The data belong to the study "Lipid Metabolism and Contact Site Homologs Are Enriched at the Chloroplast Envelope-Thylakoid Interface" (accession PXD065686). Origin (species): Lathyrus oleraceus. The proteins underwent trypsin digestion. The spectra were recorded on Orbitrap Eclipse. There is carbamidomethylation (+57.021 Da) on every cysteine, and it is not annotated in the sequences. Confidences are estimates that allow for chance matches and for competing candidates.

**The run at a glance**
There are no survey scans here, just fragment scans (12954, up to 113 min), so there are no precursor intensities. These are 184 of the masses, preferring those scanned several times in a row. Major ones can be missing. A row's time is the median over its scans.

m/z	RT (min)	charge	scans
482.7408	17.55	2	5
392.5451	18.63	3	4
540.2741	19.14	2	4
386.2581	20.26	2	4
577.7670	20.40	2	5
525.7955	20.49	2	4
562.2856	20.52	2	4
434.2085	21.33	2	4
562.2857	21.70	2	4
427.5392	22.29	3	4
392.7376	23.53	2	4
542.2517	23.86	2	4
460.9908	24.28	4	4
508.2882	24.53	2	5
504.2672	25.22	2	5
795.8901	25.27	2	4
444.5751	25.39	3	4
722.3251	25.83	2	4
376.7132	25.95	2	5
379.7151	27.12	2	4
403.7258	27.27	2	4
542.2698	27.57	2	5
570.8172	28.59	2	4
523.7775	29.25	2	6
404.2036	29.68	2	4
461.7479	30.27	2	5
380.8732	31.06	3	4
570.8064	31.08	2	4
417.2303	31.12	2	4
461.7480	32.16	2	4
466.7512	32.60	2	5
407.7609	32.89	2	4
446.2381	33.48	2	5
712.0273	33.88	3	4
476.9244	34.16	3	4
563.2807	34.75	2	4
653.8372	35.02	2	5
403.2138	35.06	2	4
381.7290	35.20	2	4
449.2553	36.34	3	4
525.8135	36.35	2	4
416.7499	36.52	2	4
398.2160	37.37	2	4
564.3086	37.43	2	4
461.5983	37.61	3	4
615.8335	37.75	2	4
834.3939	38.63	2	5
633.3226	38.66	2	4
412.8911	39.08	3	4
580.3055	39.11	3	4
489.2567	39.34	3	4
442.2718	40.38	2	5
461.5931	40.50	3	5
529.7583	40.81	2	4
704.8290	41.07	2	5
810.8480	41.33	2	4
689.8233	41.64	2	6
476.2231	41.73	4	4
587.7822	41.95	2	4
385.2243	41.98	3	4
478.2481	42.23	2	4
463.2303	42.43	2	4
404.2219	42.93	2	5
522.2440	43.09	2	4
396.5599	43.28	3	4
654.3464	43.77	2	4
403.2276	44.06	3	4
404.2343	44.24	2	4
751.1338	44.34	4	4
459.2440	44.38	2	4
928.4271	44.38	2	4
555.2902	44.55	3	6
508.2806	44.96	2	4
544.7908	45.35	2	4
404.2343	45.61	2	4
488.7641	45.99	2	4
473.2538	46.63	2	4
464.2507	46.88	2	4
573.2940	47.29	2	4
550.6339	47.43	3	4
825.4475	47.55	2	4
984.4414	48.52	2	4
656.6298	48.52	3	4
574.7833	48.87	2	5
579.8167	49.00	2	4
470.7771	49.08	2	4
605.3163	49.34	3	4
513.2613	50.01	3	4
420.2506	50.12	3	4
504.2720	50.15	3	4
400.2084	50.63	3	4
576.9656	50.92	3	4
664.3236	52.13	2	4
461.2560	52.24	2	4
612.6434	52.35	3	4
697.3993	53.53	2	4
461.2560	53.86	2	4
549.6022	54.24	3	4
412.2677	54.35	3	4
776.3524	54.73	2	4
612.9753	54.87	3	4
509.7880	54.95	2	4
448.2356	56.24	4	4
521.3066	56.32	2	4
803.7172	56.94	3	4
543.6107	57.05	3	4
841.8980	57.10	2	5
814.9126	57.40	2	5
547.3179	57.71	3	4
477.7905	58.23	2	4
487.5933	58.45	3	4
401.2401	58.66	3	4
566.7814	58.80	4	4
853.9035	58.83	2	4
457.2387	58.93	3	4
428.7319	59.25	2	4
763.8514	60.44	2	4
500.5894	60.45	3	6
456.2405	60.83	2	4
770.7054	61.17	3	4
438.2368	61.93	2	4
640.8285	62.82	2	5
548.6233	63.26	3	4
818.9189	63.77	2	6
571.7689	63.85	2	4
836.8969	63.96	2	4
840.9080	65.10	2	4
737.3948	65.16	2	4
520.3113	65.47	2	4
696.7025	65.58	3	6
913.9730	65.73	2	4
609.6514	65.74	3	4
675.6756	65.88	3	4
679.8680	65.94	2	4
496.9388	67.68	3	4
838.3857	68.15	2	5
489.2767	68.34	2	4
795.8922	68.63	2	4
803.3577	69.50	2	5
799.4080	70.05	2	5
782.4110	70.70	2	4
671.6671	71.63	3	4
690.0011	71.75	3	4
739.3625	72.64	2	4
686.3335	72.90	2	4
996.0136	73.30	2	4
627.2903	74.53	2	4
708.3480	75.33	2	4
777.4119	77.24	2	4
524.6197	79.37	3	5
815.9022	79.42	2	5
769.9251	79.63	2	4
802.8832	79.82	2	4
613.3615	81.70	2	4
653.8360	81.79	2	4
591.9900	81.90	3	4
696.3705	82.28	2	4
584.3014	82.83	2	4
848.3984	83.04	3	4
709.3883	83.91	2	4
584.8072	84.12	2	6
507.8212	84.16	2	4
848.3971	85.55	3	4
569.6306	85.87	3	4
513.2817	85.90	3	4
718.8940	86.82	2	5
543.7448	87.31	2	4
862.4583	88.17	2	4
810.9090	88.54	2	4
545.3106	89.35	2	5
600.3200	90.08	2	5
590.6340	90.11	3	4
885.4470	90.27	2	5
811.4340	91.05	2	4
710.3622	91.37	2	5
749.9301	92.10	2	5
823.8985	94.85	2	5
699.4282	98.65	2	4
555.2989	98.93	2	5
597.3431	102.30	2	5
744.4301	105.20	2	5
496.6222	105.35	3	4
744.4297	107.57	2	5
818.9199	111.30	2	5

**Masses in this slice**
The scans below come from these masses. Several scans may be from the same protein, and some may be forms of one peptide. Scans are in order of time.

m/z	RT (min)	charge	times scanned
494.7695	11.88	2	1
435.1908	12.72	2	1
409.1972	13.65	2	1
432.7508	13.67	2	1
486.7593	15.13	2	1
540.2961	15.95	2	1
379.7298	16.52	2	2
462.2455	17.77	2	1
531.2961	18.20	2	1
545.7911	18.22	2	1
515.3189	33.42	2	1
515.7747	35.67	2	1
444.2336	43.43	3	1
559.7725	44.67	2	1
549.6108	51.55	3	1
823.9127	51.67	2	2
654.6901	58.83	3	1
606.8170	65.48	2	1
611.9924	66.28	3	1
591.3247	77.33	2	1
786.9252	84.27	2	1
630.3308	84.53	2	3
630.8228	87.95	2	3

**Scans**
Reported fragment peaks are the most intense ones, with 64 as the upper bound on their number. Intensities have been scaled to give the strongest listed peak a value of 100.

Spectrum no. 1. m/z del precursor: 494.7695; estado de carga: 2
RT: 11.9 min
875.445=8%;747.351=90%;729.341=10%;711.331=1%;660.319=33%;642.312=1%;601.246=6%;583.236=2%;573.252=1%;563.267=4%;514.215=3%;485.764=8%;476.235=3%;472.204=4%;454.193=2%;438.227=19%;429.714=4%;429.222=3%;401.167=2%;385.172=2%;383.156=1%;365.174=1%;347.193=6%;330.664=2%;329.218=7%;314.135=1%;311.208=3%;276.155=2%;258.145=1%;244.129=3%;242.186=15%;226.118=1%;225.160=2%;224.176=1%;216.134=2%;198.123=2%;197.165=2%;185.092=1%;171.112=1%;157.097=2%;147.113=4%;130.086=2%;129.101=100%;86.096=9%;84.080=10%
Best match: IKSPSEAEK
Posterior probability: 0.99
Assigned peaks: Imm-K-NH3 at 84.080; Imm-L/I at 86.096; y1-H2O at 129.101; y1-NH3 at 130.086; y1 at 147.113; internal SP-CO at 157.097; internal SP at 185.092; internal KS-H2O at 198.123; internal KS at 216.134; b2-H2O at 224.176; b2-NH3 at 225.160; b2 at 242.186; y2-H2O at 258.145; y2 at 276.155; b3-H2O at 311.208; internal PSE at 314.135; b3 at 329.218; y6 2+ at 330.664; y3 at 347.193; y7-H2O 2+ at 365.174; internal PSEA at 385.172; internal SPSE at 401.167; y8-H2O 2+ at 429.222; y8-NH3 2+ at 429.714; y8 2+ at 438.227; y4 at 476.235; precursor-H2O 2+ at 485.764; internal PSEAE at 514.215; y5 at 563.267; y6-H2O at 642.312; y6 at 660.319; y7-H2O at 729.341; y7 at 747.351; y8 at 875.445

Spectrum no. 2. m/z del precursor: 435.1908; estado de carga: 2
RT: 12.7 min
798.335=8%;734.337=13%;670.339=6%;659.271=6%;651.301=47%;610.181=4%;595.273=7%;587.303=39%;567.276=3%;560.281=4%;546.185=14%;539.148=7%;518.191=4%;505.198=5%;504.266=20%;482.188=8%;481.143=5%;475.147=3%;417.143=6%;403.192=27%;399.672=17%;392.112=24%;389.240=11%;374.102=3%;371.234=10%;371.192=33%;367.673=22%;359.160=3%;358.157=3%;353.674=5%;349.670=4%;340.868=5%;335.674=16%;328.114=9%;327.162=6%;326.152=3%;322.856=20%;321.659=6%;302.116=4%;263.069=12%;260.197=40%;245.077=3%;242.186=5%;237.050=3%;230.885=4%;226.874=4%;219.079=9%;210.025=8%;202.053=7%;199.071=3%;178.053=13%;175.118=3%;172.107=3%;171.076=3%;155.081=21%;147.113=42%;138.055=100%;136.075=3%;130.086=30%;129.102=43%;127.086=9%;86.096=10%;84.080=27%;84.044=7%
Best match: AM(ox)M(ox)DELK
Posterior probability: 0.99
Assigned peaks: Imm-E-H2O at 84.044; Imm-K-NH3 at 84.080; Imm-L/I at 86.096; y1-H2O at 129.102; y1-NH3 at 130.086; y1 at 147.113; b2-CH4SO at 155.081; b2 at 219.079; y2-H2O at 242.186; y2 at 260.197; b3-CH4SO at 302.116; y5 2+ at 326.152; y6-CH4SO 2+ at 367.673; internal M(ox)DE-H2O at 374.102; y3 at 389.240; internal M(ox)DE at 392.112; y6 2+ at 399.672; precursor-CH4SO 2+ at 403.192; b4-CH4SO at 417.143; b4 at 481.143; y4 at 504.266; internal M(ox)DEL at 505.198; internal M(ox)M(ox)DE at 539.148; b5-CH4SO at 546.185; y5-CH4SO at 587.303; b5 at 610.181; y5 at 651.301; b6-CH4SO at 659.271; y6-CH4SO at 734.337; y6 at 798.335

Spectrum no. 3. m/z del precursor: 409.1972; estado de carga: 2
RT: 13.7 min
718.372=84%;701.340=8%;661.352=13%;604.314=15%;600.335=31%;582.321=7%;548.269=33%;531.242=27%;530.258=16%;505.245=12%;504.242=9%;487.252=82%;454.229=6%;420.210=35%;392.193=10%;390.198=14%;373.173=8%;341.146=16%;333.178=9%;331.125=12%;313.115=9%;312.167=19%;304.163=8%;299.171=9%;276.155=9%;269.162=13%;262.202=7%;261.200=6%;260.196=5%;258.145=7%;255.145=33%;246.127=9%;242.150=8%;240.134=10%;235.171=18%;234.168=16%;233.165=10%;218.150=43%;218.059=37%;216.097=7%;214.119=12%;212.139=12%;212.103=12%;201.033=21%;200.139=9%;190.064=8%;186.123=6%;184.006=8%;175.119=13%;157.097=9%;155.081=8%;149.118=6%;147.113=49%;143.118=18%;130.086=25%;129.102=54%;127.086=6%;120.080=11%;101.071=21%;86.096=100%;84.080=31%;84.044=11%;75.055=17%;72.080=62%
Best match: GCLPNEK
Posterior probability: 0.99
Assigned peaks: Imm-E-H2O at 84.044; Imm-K-NH3 at 84.080; Imm-L/I at 86.096; y1-H2O at 129.102; y1-NH3 at 130.086; y1 at 147.113; a2 at 190.064; b2 at 218.059; y2-H2O at 258.145; y2 at 276.155; internal PNE at 341.146; y3-NH3 at 373.173; y3 at 390.198; internal LPNE at 454.229; y4 at 487.252; y5-H2O at 582.321; y5 at 600.335

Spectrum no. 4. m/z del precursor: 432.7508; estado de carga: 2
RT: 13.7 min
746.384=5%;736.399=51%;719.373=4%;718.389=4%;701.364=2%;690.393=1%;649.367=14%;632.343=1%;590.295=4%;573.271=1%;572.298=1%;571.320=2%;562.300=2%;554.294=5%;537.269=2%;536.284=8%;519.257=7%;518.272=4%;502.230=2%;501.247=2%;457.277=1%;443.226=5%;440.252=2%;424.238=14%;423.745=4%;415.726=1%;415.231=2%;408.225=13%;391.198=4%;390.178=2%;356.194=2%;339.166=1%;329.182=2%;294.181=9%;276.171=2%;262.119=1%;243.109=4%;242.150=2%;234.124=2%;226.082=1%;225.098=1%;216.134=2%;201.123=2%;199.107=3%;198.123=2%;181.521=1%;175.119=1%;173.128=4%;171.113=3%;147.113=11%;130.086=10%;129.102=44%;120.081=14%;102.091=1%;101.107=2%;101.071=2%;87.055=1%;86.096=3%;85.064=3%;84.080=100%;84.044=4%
Best match: KSLQNFK
Posterior probability: 0.99
Assigned peaks: Imm-Q-NH3 at 84.044; Imm-K-NH3 at 84.080; Imm-L/I at 86.096; Imm-N at 87.055; Imm-Q at 101.071; a1 at 101.107; Imm-F at 120.081; y1-H2O at 129.102; y1-NH3 at 130.086; y1 at 147.113; internal SL-CO at 173.128; b2-H2O at 198.123; b2-NH3 at 199.107; internal SL at 201.123; b2 at 216.134; internal NF-CO at 234.124; internal LQ at 242.150; internal QN at 243.109; internal NF at 262.119; y2-H2O at 276.171; y2 at 294.181; internal SLQ at 329.182; internal LQN at 356.194; internal QNF at 390.178; y3-NH3 at 391.198; y3 at 408.225; precursor-H2O 2+ at 423.745; precursor-NH3 2+ at 424.238; b4-NH3 at 440.252; internal SLQN at 443.226; b4 at 457.277; y4-H2O at 518.272; y4-NH3 at 519.257; y4 at 536.284; b5-NH3 at 554.294; b5 at 571.320; y5-NH3 at 632.343; y5 at 649.367; a6 at 690.393; b6-NH3 at 701.364; b6 at 718.389; y6-NH3 at 719.373; y6 at 736.399

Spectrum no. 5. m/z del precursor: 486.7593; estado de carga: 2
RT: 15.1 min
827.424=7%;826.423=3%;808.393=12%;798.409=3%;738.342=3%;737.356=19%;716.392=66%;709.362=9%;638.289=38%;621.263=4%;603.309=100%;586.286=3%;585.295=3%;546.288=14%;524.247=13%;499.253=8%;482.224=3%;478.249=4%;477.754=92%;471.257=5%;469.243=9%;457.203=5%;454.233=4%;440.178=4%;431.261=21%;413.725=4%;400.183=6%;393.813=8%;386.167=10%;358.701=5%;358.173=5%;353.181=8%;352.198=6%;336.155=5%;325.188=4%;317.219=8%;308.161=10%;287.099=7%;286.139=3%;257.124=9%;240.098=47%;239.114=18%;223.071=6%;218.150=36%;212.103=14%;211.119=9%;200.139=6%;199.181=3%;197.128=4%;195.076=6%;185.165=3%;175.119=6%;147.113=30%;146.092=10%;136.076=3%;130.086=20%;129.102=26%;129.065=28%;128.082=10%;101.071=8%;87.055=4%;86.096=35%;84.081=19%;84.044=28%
Best match: QQLGDNVAK
Posterior probability: 0.99
Assigned peaks: Imm-Q-NH3 at 84.044; Imm-K-NH3 at 84.081; Imm-L/I at 86.096; Imm-N at 87.055; a1 at 101.071; y1-H2O at 129.102; y1-NH3 at 130.086; y1 at 147.113; y2-H2O at 200.139; y2 at 218.150; b2-H2O at 239.114; b2-NH3 at 240.098; b2 at 257.124; internal LGD at 286.139; internal GDN at 287.099; y3 at 317.219; b3-H2O at 352.198; b3-NH3 at 353.181; y7 2+ at 358.701; internal GDNV at 386.167; internal LGDN at 400.183; y8-H2O 2+ at 413.725; y4 at 431.261; precursor-H2O 2+ at 477.754; precursor-NH3 2+ at 478.249; b5-H2O at 524.247; y5 at 546.288; y6-H2O at 585.295; y6-NH3 at 586.286; y6 at 603.309; b6-H2O at 638.289; y7 at 716.392; b7-H2O at 737.356; b7-NH3 at 738.342; b8-H2O at 808.393; y8-NH3 at 827.424

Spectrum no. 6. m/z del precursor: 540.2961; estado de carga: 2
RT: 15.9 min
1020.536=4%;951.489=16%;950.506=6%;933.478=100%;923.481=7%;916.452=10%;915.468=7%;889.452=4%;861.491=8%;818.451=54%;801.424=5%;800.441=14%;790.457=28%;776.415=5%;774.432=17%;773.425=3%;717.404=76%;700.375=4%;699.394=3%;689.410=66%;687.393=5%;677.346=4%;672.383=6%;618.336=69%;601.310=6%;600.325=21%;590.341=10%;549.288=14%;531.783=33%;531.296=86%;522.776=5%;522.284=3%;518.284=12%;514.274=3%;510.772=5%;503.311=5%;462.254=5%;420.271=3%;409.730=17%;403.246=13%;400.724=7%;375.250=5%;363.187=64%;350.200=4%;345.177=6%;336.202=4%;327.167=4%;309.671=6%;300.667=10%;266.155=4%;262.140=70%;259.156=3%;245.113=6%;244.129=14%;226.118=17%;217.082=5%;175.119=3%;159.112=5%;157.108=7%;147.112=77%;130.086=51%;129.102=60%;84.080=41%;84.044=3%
Best match: RFVQSVTDK
Posterior probability: 0.99
Assigned peaks: Imm-Q-NH3 at 84.044; Imm-K-NH3 at 84.080; y1-H2O at 129.102; y1-NH3 at 130.086; y1 at 147.112; internal TD at 217.082; y2-H2O at 244.129; y2-NH3 at 245.113; y2 at 262.140; b4 2+ at 266.155; b5-H2O 2+ at 300.667; b5 2+ at 309.671; y3-H2O at 345.177; b6-H2O 2+ at 350.200; y3 at 363.187; a3 at 375.250; b7-H2O 2+ at 400.724; b3 at 403.246; b7 2+ at 409.730; y4 at 462.254; b4-NH3 at 514.274; precursor-NH3 2+ at 531.783; y5 at 549.288; a5 at 590.341; b5-H2O at 600.325; b5-NH3 at 601.310; b5 at 618.336; y6 at 677.346; a6 at 689.410; b6-H2O at 699.394; b6-NH3 at 700.375; b6 at 717.404; y7 at 776.415; a7 at 790.457; b7-H2O at 800.441; b7-NH3 at 801.424; b7 at 818.451; b8-H2O at 915.468; b8-NH3 at 916.452; y8 at 923.481; b8 at 933.478

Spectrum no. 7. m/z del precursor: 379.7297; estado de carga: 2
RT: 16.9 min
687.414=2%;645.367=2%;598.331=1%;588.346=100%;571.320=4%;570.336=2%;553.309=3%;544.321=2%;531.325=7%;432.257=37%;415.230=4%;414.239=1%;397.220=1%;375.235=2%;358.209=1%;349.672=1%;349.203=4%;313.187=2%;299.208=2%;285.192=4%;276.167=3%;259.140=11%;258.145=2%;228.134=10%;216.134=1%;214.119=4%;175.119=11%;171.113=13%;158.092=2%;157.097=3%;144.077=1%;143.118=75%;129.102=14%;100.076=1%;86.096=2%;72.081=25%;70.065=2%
Best match: AVGVGVTR
Posterior probability: 0.99
Assigned peaks: Imm-V at 72.081; internal VG-CO at 129.102; a2 at 143.118; internal VG at 157.097; y1-NH3 at 158.092; b2 at 171.113; y1 at 175.119; internal GVG at 214.119; b3 at 228.134; internal GVT at 258.145; y2-NH3 at 259.140; y2 at 276.167; internal VGVG at 313.187; y3-NH3 at 358.209; y3 at 375.235; y4-NH3 at 415.230; y4 at 432.257; y5 at 531.325; y6-H2O at 570.336; y6-NH3 at 571.320; y6 at 588.346; y7 at 687.414

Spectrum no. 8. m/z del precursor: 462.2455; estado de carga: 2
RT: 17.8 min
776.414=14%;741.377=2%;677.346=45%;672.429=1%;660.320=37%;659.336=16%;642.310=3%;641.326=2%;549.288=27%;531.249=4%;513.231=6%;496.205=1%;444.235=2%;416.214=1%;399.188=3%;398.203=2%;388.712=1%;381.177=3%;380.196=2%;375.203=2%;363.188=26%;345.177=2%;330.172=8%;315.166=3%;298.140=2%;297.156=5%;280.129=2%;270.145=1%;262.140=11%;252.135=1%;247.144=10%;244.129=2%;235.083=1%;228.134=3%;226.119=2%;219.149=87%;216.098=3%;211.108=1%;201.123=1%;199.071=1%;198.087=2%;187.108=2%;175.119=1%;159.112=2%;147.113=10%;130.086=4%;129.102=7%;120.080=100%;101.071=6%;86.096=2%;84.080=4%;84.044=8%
Against scan 6, this peptide measures about 156.10 Da lighter. Recurring here: scan 6's y1, y2, y3, y5, y6 and y7. Shifted by that mass: scan 6's b3 to 247.144 (b2 here).
Best match: FVQSVTDK
Posterior probability: 0.99
Assigned peaks: Imm-Q-NH3 at 84.044; Imm-K-NH3 at 84.080; Imm-Q at 101.071; Imm-F at 120.080; y1-H2O at 129.102; y1-NH3 at 130.086; y1 at 147.113; internal SV-CO at 159.112; internal SV at 187.108; internal QS-H2O at 198.087; internal VT at 201.123; internal QS at 216.098; a2 at 219.149; internal VQ at 228.134; y2-H2O at 244.129; b2 at 247.144; y2 at 262.140; internal VQS-H2O at 297.156; internal VQS at 315.166; y6-H2O 2+ at 330.172; y3-H2O at 345.177; y3 at 363.188; b3 at 375.203; y7-NH3 2+ at 380.196; y7 2+ at 388.712; internal QSVT at 416.214; y5 at 549.288; y6-H2O at 659.336; y6-NH3 at 660.320; y6 at 677.346; y7 at 776.414

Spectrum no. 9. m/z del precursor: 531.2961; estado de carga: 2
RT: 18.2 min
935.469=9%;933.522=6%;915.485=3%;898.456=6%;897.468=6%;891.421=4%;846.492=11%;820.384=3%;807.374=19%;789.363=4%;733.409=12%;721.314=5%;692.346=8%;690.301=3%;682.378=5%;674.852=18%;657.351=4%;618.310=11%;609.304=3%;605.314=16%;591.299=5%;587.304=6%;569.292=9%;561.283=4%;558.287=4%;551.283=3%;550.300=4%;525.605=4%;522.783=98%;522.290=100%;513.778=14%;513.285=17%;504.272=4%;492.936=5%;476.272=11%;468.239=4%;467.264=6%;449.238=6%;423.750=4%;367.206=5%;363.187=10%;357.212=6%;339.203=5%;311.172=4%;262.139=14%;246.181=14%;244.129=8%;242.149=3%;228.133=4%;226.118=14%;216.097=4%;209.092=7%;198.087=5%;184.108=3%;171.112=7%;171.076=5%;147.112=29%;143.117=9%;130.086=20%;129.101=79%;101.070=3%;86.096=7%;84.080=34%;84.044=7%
Best match: QSLKELTDK
Posterior probability: 0.99
Assigned peaks: Imm-E-H2O at 84.044; Imm-K-NH3 at 84.080; Imm-L/I at 86.096; a1 at 101.070; y1-H2O at 129.101; y1-NH3 at 130.086; y1 at 147.112; b2-H2O at 198.087; b2 at 216.097; y2-H2O at 244.129; y2 at 262.139; b3-H2O at 311.172; y3 at 363.187; y6 2+ at 367.206; y7 2+ at 423.750; b8-H2O 2+ at 449.238; y8 2+ at 467.264; y4 at 476.272; precursor-H2O 2+ at 522.290; precursor-NH3 2+ at 522.783; b5-NH3 at 569.292; y5-H2O at 587.304; y5 at 605.314; b6-NH3 at 682.378; y6 at 733.409; y7 at 846.492; b8-H2O at 897.468; b8-NH3 at 898.456; b8 at 915.485; y8 at 933.522

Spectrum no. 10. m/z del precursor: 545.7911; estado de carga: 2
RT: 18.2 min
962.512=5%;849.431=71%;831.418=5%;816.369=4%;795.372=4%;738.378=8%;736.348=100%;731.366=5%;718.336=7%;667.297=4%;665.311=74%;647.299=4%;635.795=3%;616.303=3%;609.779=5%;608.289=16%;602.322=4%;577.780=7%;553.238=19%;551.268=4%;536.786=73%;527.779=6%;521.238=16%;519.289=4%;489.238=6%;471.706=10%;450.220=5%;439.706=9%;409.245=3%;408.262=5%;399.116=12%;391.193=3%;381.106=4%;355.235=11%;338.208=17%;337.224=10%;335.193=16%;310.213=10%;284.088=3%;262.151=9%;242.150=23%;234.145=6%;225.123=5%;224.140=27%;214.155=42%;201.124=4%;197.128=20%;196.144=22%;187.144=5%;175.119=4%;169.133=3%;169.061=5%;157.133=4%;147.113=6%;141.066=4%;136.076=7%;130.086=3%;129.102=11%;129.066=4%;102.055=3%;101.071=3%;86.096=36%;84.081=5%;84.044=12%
Best match: QLIAGGTDTSK
Posterior probability: 0.99
Assigned peaks: Imm-Q-NH3 at 84.044; Imm-K-NH3 at 84.081; Imm-L/I at 86.096; a1 at 101.071; internal AG at 129.066; y1-H2O at 129.102; y1-NH3 at 130.086; y1 at 147.113; a2 at 214.155; b2-H2O at 224.140; b2-NH3 at 225.123; y2 at 234.145; b2 at 242.150; y3 at 335.193; b3-H2O at 337.224; b3-NH3 at 338.208; b3 at 355.235; b4-H2O at 408.262; b4-NH3 at 409.245; y4 at 450.220; precursor-H2O 2+ at 536.786; y5 at 551.268; y6 at 608.289; y7-H2O at 647.299; y7 at 665.311; y8-H2O at 718.336; y8 at 736.348; b8-H2O at 738.378; y9-H2O at 831.418; y9 at 849.431; y10 at 962.512

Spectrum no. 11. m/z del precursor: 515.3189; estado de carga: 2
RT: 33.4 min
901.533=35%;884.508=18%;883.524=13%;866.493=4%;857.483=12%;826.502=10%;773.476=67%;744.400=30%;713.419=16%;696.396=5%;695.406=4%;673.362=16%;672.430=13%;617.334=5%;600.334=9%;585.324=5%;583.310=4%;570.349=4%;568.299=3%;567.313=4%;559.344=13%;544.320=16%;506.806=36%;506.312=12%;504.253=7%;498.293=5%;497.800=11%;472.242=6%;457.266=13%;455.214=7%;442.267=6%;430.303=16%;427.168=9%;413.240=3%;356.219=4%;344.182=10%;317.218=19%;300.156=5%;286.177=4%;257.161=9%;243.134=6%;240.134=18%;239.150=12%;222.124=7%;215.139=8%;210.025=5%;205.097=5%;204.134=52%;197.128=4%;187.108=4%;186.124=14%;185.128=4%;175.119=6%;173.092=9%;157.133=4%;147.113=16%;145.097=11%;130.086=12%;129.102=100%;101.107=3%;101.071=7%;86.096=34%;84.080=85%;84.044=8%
Best match: KQTLELLGK
Posterior probability: 0.99
Assigned peaks: Imm-E-H2O at 84.044; Imm-K-NH3 at 84.080; Imm-L/I at 86.096; Imm-Q at 101.071; a1 at 101.107; y1-H2O at 129.102; y1-NH3 at 130.086; y1 at 147.113; y2-H2O at 186.124; y2-NH3 at 187.108; internal TL-H2O at 197.128; y2 at 204.134; internal TL at 215.139; b2-H2O at 239.150; b2-NH3 at 240.134; internal LE at 243.134; b2 at 257.161; y3 at 317.218; internal TLE at 344.182; internal LEL at 356.219; internal ELLG at 413.240; y4 at 430.303; b8 2+ at 442.267; internal TLEL at 457.266; internal QTLE at 472.242; precursor-H2O 2+ at 506.312; precursor-NH3 2+ at 506.806; y5 at 559.344; b5-NH3 at 583.310; b5 at 600.334; y6 at 672.430; b6-H2O at 695.406; b6-NH3 at 696.396; b6 at 713.419; y7 at 773.476; b7 at 826.502; b8-NH3 at 866.493; b8 at 883.524; y8-NH3 at 884.508; y8 at 901.533

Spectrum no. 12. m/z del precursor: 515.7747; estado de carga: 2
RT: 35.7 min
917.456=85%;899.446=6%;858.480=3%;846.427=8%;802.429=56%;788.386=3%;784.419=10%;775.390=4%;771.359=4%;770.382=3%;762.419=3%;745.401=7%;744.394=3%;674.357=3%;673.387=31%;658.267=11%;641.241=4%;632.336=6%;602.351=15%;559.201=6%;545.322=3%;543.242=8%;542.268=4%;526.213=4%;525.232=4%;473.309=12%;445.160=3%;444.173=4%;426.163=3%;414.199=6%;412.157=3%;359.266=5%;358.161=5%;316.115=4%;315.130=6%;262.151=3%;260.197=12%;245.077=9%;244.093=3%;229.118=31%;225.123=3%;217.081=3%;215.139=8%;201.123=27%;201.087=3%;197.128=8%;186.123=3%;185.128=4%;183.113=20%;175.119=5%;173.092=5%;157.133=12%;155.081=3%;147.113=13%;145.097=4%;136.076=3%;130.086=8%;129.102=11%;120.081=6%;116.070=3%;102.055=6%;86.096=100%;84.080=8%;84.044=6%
Best match: IDEAENVLK
Posterior probability: 0.99
Assigned peaks: Imm-E-H2O at 84.044; Imm-K-NH3 at 84.080; Imm-L/I at 86.096; Imm-E at 102.055; y1-H2O at 129.102; y1-NH3 at 130.086; y1 at 147.113; internal EA-CO at 173.092; internal EA at 201.087; a2 at 201.123; internal DE-CO at 217.081; b2 at 229.118; internal EN at 244.093; internal DE at 245.077; y2 at 260.197; internal AEN at 315.130; internal DEA at 316.115; b3 at 358.161; y3 at 359.266; internal AENV at 414.199; internal EAEN at 444.173; internal DEAE at 445.160; y4 at 473.309; y5 at 602.351; y6 at 673.387; b7 at 771.359; y7-H2O at 784.419; y7 at 802.429; y8-H2O at 899.446; y8 at 917.456

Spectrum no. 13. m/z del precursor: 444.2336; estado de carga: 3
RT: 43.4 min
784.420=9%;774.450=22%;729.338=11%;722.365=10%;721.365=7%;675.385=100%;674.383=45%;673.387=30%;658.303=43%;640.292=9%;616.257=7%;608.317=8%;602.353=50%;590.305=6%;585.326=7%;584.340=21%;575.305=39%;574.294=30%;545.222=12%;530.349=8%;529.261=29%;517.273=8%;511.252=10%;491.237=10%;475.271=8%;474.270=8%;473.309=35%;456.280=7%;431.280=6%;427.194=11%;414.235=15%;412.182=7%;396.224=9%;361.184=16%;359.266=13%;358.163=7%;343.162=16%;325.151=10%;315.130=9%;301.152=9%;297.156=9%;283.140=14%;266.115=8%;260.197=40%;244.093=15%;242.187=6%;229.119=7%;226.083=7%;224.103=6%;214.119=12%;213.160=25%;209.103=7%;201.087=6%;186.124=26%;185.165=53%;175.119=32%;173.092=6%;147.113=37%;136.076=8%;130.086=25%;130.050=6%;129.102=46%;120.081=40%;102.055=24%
Against scan 12, the neutral mass is about 300.14 Da heavier. Recurring here: scan 12's y1, y2, y3, y4, y5 and y6. Moved by the same mass: that scan's b2 to 529.261 (b5 here), b3 to 658.303 (b6 here).
Best match: DGKIDEAENVLK
Posterior probability: 0.99
Assigned peaks: Imm-E at 102.055; y1-H2O at 129.102; y1-NH3 at 130.086; y1 at 147.113; y2-H2O at 242.187; y2 at 260.197; b3-H2O at 283.140; b3 at 301.152; internal AEN at 315.130; internal ENV-H2O at 325.151; internal ENV at 343.162; internal IDE at 358.163; y3 at 359.266; b4-H2O at 396.224; b4 at 414.235; y4-NH3 at 456.280; y4 at 473.309; b5-H2O at 511.252; b5 at 529.261; y5-H2O at 584.340; y5-NH3 at 585.326; y5 at 602.353; b6-H2O at 640.292; b6 at 658.303; y6 at 673.387; b7 at 729.338; y7-H2O at 784.420

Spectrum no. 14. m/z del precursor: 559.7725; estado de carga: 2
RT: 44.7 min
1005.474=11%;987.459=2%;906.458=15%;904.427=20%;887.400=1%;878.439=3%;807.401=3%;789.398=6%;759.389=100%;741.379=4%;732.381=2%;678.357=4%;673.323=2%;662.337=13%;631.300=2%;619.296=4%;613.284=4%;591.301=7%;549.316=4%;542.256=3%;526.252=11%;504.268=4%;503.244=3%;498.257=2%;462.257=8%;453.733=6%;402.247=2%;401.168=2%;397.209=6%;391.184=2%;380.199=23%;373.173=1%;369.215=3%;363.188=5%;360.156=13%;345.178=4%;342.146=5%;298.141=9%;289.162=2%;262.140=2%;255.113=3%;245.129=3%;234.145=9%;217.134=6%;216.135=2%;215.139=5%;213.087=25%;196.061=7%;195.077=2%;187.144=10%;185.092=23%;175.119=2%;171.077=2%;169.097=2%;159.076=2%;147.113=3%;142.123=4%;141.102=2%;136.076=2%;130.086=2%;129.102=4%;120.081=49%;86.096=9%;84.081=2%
Best match: DPFPAEVESK
Posterior probability: 0.99
Assigned peaks: Imm-K-NH3 at 84.081; Imm-F at 120.081; y1-H2O at 129.102; y1-NH3 at 130.086; internal PA-CO at 141.102; y1 at 147.113; internal PA at 169.097; a2 at 185.092; b2-H2O at 195.077; b2 at 213.087; y2-H2O at 216.135; internal PF-CO at 217.134; y2 at 234.145; internal PF at 245.129; internal PAE at 298.141; b3-H2O at 342.146; y3-H2O at 345.178; b3 at 360.156; y3 at 363.188; y7 2+ at 380.199; internal PAEV at 397.209; y8 2+ at 453.733; y4 at 462.257; internal PAEVE at 526.252; y5 at 591.301; internal PAEVES at 613.284; y6 at 662.337; y7-H2O at 741.379; y7 at 759.389; y8 at 906.458

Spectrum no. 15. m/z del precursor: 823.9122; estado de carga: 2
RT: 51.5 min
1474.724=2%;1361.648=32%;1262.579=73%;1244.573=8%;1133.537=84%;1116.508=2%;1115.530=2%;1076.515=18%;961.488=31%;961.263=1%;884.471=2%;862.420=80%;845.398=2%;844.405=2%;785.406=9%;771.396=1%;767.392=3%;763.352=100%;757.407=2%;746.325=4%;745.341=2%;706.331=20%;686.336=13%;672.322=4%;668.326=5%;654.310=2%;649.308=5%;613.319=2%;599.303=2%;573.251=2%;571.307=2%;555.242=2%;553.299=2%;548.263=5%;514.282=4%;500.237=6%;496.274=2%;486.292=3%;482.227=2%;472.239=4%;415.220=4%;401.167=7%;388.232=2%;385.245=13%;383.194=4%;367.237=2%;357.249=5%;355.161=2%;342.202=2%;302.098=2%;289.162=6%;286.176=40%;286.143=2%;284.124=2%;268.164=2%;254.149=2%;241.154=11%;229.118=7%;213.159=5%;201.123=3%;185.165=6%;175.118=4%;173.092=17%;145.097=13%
Best match: TAIVEGDVVGGTCVNR
Posterior probability: 0.99
Assigned peaks: a2 at 145.097; b2 at 173.092; y1 at 175.118; internal IV-CO at 185.165; internal VE-CO at 201.123; internal IV at 213.159; internal VE at 229.118; b3-H2O at 268.164; b3 at 286.176; y2 at 289.162; internal EGD at 302.098; internal IVE at 342.202; a4 at 357.249; b4-H2O at 367.237; b4 at 385.245; y3 at 388.232; internal VEGD at 401.167; y9-H2O 2+ at 472.239; a5 at 486.292; b5-H2O at 496.274; b5 at 514.282; y4 at 548.263; b6-H2O at 553.299; b6 at 571.307; y5 at 649.308; b7-H2O at 668.326; y13-H2O 2+ at 672.322; b7 at 686.336; y6 at 706.331; y7-H2O at 745.341; y7-NH3 at 746.325; a8 at 757.407; y7 at 763.352; b8-H2O at 767.392; b8 at 785.406; y8-H2O at 844.405; y8-NH3 at 845.398; y8 at 862.420; b9 at 884.471; y9 at 961.488; y10 at 1076.515; y11-H2O at 1115.530; y11-NH3 at 1116.508; y11 at 1133.537; y12-H2O at 1244.573; y12 at 1262.579; y13 at 1361.648; y14 at 1474.724

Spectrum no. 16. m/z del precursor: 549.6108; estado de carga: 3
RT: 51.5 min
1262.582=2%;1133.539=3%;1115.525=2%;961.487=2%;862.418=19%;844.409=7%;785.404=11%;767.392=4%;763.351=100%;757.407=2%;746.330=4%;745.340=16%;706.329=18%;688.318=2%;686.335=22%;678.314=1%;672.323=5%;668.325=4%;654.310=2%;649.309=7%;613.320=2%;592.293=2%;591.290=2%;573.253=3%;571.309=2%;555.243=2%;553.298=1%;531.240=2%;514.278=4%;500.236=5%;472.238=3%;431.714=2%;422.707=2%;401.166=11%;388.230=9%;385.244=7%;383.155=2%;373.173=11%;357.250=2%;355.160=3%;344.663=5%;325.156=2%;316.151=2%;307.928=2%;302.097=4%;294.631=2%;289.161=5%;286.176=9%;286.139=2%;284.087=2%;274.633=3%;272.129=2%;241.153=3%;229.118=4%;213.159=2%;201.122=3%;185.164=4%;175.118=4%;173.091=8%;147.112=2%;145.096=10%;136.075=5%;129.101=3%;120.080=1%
Same neutral mass as scan 15, at another charge and at about the same time. Recurring here: scan 15's y3, y5, y6, y7, y8, y9, y11 and y12.
Best match: TAIVEGDVVGGTCVNR
Posterior probability: 0.99
Assigned peaks: a2 at 145.096; b2 at 173.091; y1 at 175.118; internal IV-CO at 185.164; internal VE-CO at 201.122; internal IV at 213.159; internal VE at 229.118; y4 2+ at 274.633; internal EGD-H2O at 284.087; internal VEG at 286.139; b3 at 286.176; y2 at 289.161; internal EGD at 302.097; y5-H2O 2+ at 316.151; y5 2+ at 325.156; y6-H2O 2+ at 344.663; a4 at 357.250; y7-H2O 2+ at 373.173; b4 at 385.244; y3 at 388.230; internal VEGD at 401.166; y8-H2O 2+ at 422.707; y8 2+ at 431.714; y9-H2O 2+ at 472.238; y4-NH3 at 531.240; b6-H2O at 553.298; b6 at 571.309; y5 at 649.309; b7-H2O at 668.325; y13-H2O 2+ at 672.323; b7 at 686.335; y6-H2O at 688.318; y6 at 706.329; y7-H2O at 745.340; y7-NH3 at 746.330; a8 at 757.407; y7 at 763.351; b8-H2O at 767.392; b8 at 785.404; y8-H2O at 844.409; y8 at 862.418; y9 at 961.487; y11-H2O at 1115.525; y11 at 1133.539; y12 at 1262.582

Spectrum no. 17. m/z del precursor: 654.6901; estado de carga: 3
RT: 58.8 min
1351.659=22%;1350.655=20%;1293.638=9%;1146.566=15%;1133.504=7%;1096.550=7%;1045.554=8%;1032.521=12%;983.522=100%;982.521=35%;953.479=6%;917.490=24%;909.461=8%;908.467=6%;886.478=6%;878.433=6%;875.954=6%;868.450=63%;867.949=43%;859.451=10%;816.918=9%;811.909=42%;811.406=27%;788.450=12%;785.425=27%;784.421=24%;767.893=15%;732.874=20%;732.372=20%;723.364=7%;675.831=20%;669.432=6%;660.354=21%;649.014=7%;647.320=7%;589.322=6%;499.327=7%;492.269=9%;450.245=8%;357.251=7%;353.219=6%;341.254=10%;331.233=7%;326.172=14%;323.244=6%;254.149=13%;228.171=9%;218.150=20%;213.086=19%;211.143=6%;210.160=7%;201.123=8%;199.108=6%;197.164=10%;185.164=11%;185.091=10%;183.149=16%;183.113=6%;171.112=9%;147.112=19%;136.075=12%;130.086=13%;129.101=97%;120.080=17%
Best match: KVLSALGFNDEKAEEIAK
Posterior probability: 0.99
Assigned peaks: Imm-F at 120.080; y1-H2O at 129.101; y1-NH3 at 130.086; y1 at 147.112; internal LG at 171.112; y2-NH3 at 201.123; b2-H2O at 210.160; b2-NH3 at 211.143; y2 at 218.150; b2 at 228.171; b3-H2O at 323.244; y3 at 331.233; b3 at 341.254; y8-H2O 2+ at 450.245; b5 at 499.327; y5 at 589.322; y11 2+ at 647.320; precursor-NH3 3+ at 649.014; y6 at 660.354; b7 at 669.432; y12 2+ at 675.831; y13-H2O 2+ at 723.364; y13 2+ at 732.372; y13 2+ isotope at 732.874; y14 2+ at 767.893; y7 at 788.450; y15 2+ at 811.406; y15 2+ isotope at 811.909; y16 2+ at 867.949; y16 2+ isotope at 868.450; b17 2+ at 908.467; y8 at 917.490; y9 at 1032.521; b10 at 1045.554; y10 at 1146.566; y11 at 1293.638; y12 at 1350.655; y12 isotope at 1351.659

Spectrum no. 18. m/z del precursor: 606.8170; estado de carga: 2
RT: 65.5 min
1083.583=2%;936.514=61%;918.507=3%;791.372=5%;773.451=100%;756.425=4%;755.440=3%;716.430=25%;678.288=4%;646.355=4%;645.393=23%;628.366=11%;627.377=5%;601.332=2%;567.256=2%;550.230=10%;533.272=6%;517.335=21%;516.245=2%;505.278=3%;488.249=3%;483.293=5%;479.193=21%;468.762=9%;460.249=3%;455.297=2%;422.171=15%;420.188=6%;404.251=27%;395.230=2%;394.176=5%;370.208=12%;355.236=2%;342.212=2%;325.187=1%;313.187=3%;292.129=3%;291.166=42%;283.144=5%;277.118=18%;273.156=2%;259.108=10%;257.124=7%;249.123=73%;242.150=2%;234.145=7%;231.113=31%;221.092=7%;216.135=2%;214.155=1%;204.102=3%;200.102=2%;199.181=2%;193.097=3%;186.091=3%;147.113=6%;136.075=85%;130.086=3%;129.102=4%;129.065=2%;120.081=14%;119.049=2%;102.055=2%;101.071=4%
Best match: EFYGAQLIGSK
Posterior probability: 0.99
Assigned peaks: Imm-Q at 101.071; a1 at 102.055; Imm-F at 120.081; internal GA at 129.065; y1-H2O at 129.102; y1-NH3 at 130.086; Imm-Y at 136.075; y1 at 147.113; internal YG-CO at 193.097; internal AQ at 200.102; internal QL-CO at 214.155; y2-H2O at 216.135; internal YG at 221.092; y2 at 234.145; internal QL at 242.150; a2 at 249.123; internal GAQ at 257.124; b2-H2O at 259.108; y3-H2O at 273.156; b2 at 277.118; y3 at 291.166; internal YGA at 292.129; internal AQL at 313.187; internal QLI at 355.236; internal GAQL at 370.208; y4 at 404.251; internal YGAQ at 420.188; b3-H2O at 422.171; y9-NH3 2+ at 460.249; y9 2+ at 468.762; b4-H2O at 479.193; y5 at 517.335; b5-H2O at 550.230; y6-H2O at 627.377; y6-NH3 at 628.366; y6 at 645.393; b6-H2O at 678.288; y7 at 716.430; y8-H2O at 755.440; y8-NH3 at 756.425; y8 at 773.451; b7-H2O at 791.372; y9-H2O at 918.507; y9 at 936.514; y10 at 1083.583

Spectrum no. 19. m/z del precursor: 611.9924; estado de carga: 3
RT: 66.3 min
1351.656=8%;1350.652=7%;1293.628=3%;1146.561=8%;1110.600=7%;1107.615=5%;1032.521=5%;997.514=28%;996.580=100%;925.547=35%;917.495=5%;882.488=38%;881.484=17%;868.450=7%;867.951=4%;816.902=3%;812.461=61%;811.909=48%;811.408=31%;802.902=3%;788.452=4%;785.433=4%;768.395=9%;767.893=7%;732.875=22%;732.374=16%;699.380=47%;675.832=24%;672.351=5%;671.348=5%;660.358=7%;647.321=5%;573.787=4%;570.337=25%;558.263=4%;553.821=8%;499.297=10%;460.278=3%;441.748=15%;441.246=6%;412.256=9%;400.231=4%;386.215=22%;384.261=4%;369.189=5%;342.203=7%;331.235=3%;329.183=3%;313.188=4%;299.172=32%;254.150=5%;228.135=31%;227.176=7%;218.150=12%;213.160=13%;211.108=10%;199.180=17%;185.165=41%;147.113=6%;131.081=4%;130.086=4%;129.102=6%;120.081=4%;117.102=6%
Against scan 17, this peptide measures about 128.09 Da lighter. Recurring here: that scan's y11, y11 2+, y12, y12 2+, y13 2+, y14 2+, y15 2+ and y16 2+. Shifted by that mass: that scan's b3 to 213.160 (b2 here).
Best match: VLSALGFNDEKAEEIAK
Posterior probability: 0.99
Assigned peaks: Imm-F at 120.081; y1-H2O at 129.102; y1-NH3 at 130.086; y1 at 147.113; a2 at 185.165; b2 at 213.160; y2 at 218.150; internal EKA at 329.183; y3 at 331.235; y7-NH3 2+ at 386.215; y4 at 460.278; y10 2+ at 573.787; y11 2+ at 647.321; y6 at 660.358; y12 2+ at 675.832; y13 2+ at 732.374; y13 2+ isotope at 732.875; y14 2+ at 767.893; y14 2+ isotope at 768.395; y7 at 788.452; y15-NH3 2+ at 802.902; y15 2+ at 811.408; y15 2+ isotope at 811.909; y16 2+ at 867.951; y16 2+ isotope at 868.450; y8 at 917.495; y9 at 1032.521; y10 at 1146.561; y11 at 1293.628; y12 at 1350.652; y12 isotope at 1351.656

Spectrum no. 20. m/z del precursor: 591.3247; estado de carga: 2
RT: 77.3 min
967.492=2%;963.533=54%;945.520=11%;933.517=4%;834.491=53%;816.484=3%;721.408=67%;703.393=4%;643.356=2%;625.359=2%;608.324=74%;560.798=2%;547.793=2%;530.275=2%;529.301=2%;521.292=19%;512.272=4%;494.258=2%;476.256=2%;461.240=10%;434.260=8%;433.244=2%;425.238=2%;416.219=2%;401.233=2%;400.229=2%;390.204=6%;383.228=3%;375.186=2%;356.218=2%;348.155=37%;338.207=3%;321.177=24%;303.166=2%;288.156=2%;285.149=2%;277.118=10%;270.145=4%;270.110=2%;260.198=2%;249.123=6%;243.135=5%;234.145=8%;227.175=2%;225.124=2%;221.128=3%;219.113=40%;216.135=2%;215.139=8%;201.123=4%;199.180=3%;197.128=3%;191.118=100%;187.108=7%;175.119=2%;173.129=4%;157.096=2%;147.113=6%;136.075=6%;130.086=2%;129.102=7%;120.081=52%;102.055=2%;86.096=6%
Best match: AFELLSSISSK
Posterior probability: 0.99
Assigned peaks: Imm-L/I at 86.096; Imm-E at 102.055; Imm-F at 120.081; y1-H2O at 129.102; y1-NH3 at 130.086; y1 at 147.113; internal LS-CO at 173.129; a2 at 191.118; internal LL-CO at 199.180; internal LS at 201.123; internal EL-CO at 215.139; y2-H2O at 216.135; b2 at 219.113; internal EL-H2O at 225.124; internal LL at 227.175; y2 at 234.145; internal EL at 243.135; internal FE-CO at 249.123; internal LSS-H2O at 270.145; internal FE at 277.118; internal LSS at 288.156; y3-H2O at 303.166; y3 at 321.177; internal ELL-H2O at 338.207; b3 at 348.155; internal ELL at 356.218; internal SSIS at 375.186; internal FEL at 390.204; a4 at 433.244; y4 at 434.260; b4 at 461.240; y5 at 521.292; y6 at 608.324; y7-H2O at 703.393; y7 at 721.408; y8-H2O at 816.484; y8 at 834.491; y9-H2O at 945.520; y9 at 963.533

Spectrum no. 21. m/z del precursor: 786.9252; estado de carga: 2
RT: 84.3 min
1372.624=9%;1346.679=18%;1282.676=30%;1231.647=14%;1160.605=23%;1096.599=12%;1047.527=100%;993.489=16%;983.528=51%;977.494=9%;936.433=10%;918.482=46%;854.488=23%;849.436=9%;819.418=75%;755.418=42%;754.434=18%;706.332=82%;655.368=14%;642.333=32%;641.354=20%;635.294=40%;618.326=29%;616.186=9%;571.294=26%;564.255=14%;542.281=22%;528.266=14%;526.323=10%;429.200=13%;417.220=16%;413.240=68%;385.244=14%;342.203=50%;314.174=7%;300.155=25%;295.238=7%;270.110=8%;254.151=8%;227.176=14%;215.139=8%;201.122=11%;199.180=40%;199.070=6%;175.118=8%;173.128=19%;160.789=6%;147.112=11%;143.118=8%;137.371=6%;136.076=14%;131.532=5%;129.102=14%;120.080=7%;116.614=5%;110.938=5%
Best match: IIDAIEVLAAM(ox)NQR
Posterior probability: 0.99
Assigned peaks: y1 at 175.118; a2 at 199.180; b2 at 227.176; internal IDA at 300.155; b3 at 342.203; a4 at 385.244; b4 at 413.240; y3 at 417.220; internal DAIE at 429.200; b5 at 526.323; y4 at 564.255; y5-CH4SO at 571.294; y5 at 635.294; y6-CH4SO at 642.333; b6 at 655.368; y6 at 706.332; b7 at 754.434; y7-CH4SO at 755.418; y7 at 819.418; y8-CH4SO at 854.488; y8 at 918.482; y9-CH4SO at 983.528; y9 at 1047.527; y10 at 1160.605; y11 at 1231.647; y12-CH4SO at 1282.676; y12 at 1346.679

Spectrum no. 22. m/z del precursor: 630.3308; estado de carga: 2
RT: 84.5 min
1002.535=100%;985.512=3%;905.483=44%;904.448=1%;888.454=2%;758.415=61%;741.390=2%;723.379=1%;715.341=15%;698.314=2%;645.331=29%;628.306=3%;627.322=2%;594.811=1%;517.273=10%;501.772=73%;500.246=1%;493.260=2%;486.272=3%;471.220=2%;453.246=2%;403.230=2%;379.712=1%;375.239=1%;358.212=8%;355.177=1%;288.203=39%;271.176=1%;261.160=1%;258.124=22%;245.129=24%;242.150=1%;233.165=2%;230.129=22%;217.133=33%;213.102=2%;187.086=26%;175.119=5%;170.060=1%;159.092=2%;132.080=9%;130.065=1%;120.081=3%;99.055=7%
Best match: AWPFLQNDLR
Posterior probability: 0.99
Assigned peaks: Imm-F at 120.081; Imm-W at 159.092; y1 at 175.119; internal PF-CO at 217.133; a2 at 230.129; internal FL-CO at 233.165; internal LQ at 242.150; internal PF at 245.129; b2 at 258.124; internal FL at 261.160; y2-NH3 at 271.176; y2 at 288.203; b3 at 355.177; internal PFL at 358.212; y6 2+ at 379.712; y3 at 403.230; y7 2+ at 453.246; internal LQND at 471.220; internal PFLQ at 486.272; y8-NH3 2+ at 493.260; y4-NH3 at 500.246; y8 2+ at 501.772; y4 at 517.273; y9 2+ at 594.811; y5-H2O at 627.322; y5-NH3 at 628.306; y5 at 645.331; internal PFLQND at 715.341; y6-NH3 at 741.390; y6 at 758.415; y7-NH3 at 888.454; y7 at 905.483; y8-NH3 at 985.512; y8 at 1002.535

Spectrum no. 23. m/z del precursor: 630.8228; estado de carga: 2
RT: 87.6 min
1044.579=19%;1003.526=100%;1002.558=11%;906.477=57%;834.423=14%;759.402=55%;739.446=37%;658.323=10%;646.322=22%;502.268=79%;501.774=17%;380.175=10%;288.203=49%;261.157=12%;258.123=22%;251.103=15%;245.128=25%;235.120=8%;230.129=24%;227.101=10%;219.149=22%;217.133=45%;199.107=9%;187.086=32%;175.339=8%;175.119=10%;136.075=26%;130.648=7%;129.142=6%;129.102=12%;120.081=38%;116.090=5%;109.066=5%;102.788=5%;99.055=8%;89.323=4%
Against scan 22, the neutral mass is about 0.98 Da heavier. Recurring here: that scan's b2, y1 and y2. Shifted by that mass, divided by the ion's charge: that scan's y5 to 646.322, y6 to 759.402, y7 to 906.477, y8 to 1003.526, y8 2+ to 502.268.
Best match: AWPFLQN(deam)DLR
Posterior probability: 0.65
Other contenders: AWPFLQ(deam)NDLR (0.30)
The peaks do not settle the modification site.
Assigned peaks under the best match: Imm-F at 120.081; y1 at 175.119; internal PF-CO at 217.133; a2 at 230.129; internal PF at 245.128; b2 at 258.123; y2 at 288.203; y8 2+ at 502.268; y5 at 646.322; y6 at 759.402; y7 at 906.477; y8 at 1003.526

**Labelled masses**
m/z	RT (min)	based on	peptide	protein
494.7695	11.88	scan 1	IKSPSEAEK	psbQ
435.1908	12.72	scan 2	AM(ox)M(ox)DELK	signal-recognition-particle GTPase (A0A9D4XQV9)
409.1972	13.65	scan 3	GCLPNEK	Uncharacterized protein (A0A9D4WB09)
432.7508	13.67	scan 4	KSLQNFK	Sugar phosphate transporter domain-containing protein (A0A9D5BNP4)
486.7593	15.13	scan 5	QQLGDNVAK	Histidine kinase/HSP90-like ATPase domain-containing protein (A0A9D4YFN9)
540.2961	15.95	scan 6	RFVQSVTDK	signal-recognition-particle GTPase (A0A9D4XQV9)
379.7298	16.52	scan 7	AVGVGVTR	signal-recognition-particle GTPase (A0A9D4XQV9)
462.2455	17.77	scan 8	FVQSVTDK	signal-recognition-particle GTPase (A0A9D4XQV9)
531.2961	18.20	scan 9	QSLKELTDK	psbQ
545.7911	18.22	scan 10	QLIAGGTDTSK	Mitochondrial carnitine/acylcarnitine carrier-like protein (A0A9D5B751)
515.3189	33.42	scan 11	KQTLELLGK	Clp R domain-containing protein (A0A9D5BJT6)
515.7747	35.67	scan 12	IDEAENVLK	Uncharacterized protein (A0A9D4WB09)
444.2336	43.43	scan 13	DGKIDEAENVLK	Uncharacterized protein (A0A9D4WB09)
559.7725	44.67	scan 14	DPFPAEVESK	4a-hydroxytetrahydrobiopterin dehydratase (A0A9D4W4U8)
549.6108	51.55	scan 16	TAIVEGDVVGGTCVNR	dihydrolipoyl dehydrogenase (A0A9D4X8H0)
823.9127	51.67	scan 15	TAIVEGDVVGGTCVNR	dihydrolipoyl dehydrogenase (A0A9D4X8H0)
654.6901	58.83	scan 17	KVLSALGFNDEKAEEIAK	Clp R domain-containing protein (A0A9D5BJT6)
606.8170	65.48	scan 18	EFYGAQLIGSK	Sulfoquinovosyl transferase sqd2 (A0A9D4VZ11)
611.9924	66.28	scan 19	VLSALGFNDEKAEEIAK	Clp R domain-containing protein (A0A9D5BJT6)
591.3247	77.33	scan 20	AFELLSSISSK	Uncharacterized protein (A0A9D4WB09)
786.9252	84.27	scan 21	IIDAIEVLAAM(ox)NQR	Uncharacterized protein (A0A9D4WB09)
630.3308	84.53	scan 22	AWPFLQNDLR	psbQ
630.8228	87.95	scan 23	AWPFLQN(deam)DLR (site uncertain)	psbQ

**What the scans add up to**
- Scans 1, 9, 22 and 23: 3 peptides of 16 kDa subunit of oxygen evolving system of photosystem II (psbQ, Q7Y1T5). These scans cover residues 155-164, 187-195 and 209-217 of its 234 residues.
- Scans 2, 6, 7 and 8: 4 peptides of signal-recognition-particle GTPase (KIW84_031312, A0A9D4XQV9). These scans cover residues 121-137 and 270-276 of its 561 residues.
- Scans 3, 12, 13, 20 and 21: 5 peptides of Uncharacterized protein (KIW84_063868, A0A9D4WB09). These scans cover residues 284-294, 348-359 and 527-547 of its 603 residues.
- Scans 11, 17 and 19: 3 peptides of Clp R domain-containing protein (KIW84_013161, A0A9D5BJT6). These scans cover residues 153-161 and 217-234 of its 249 residues.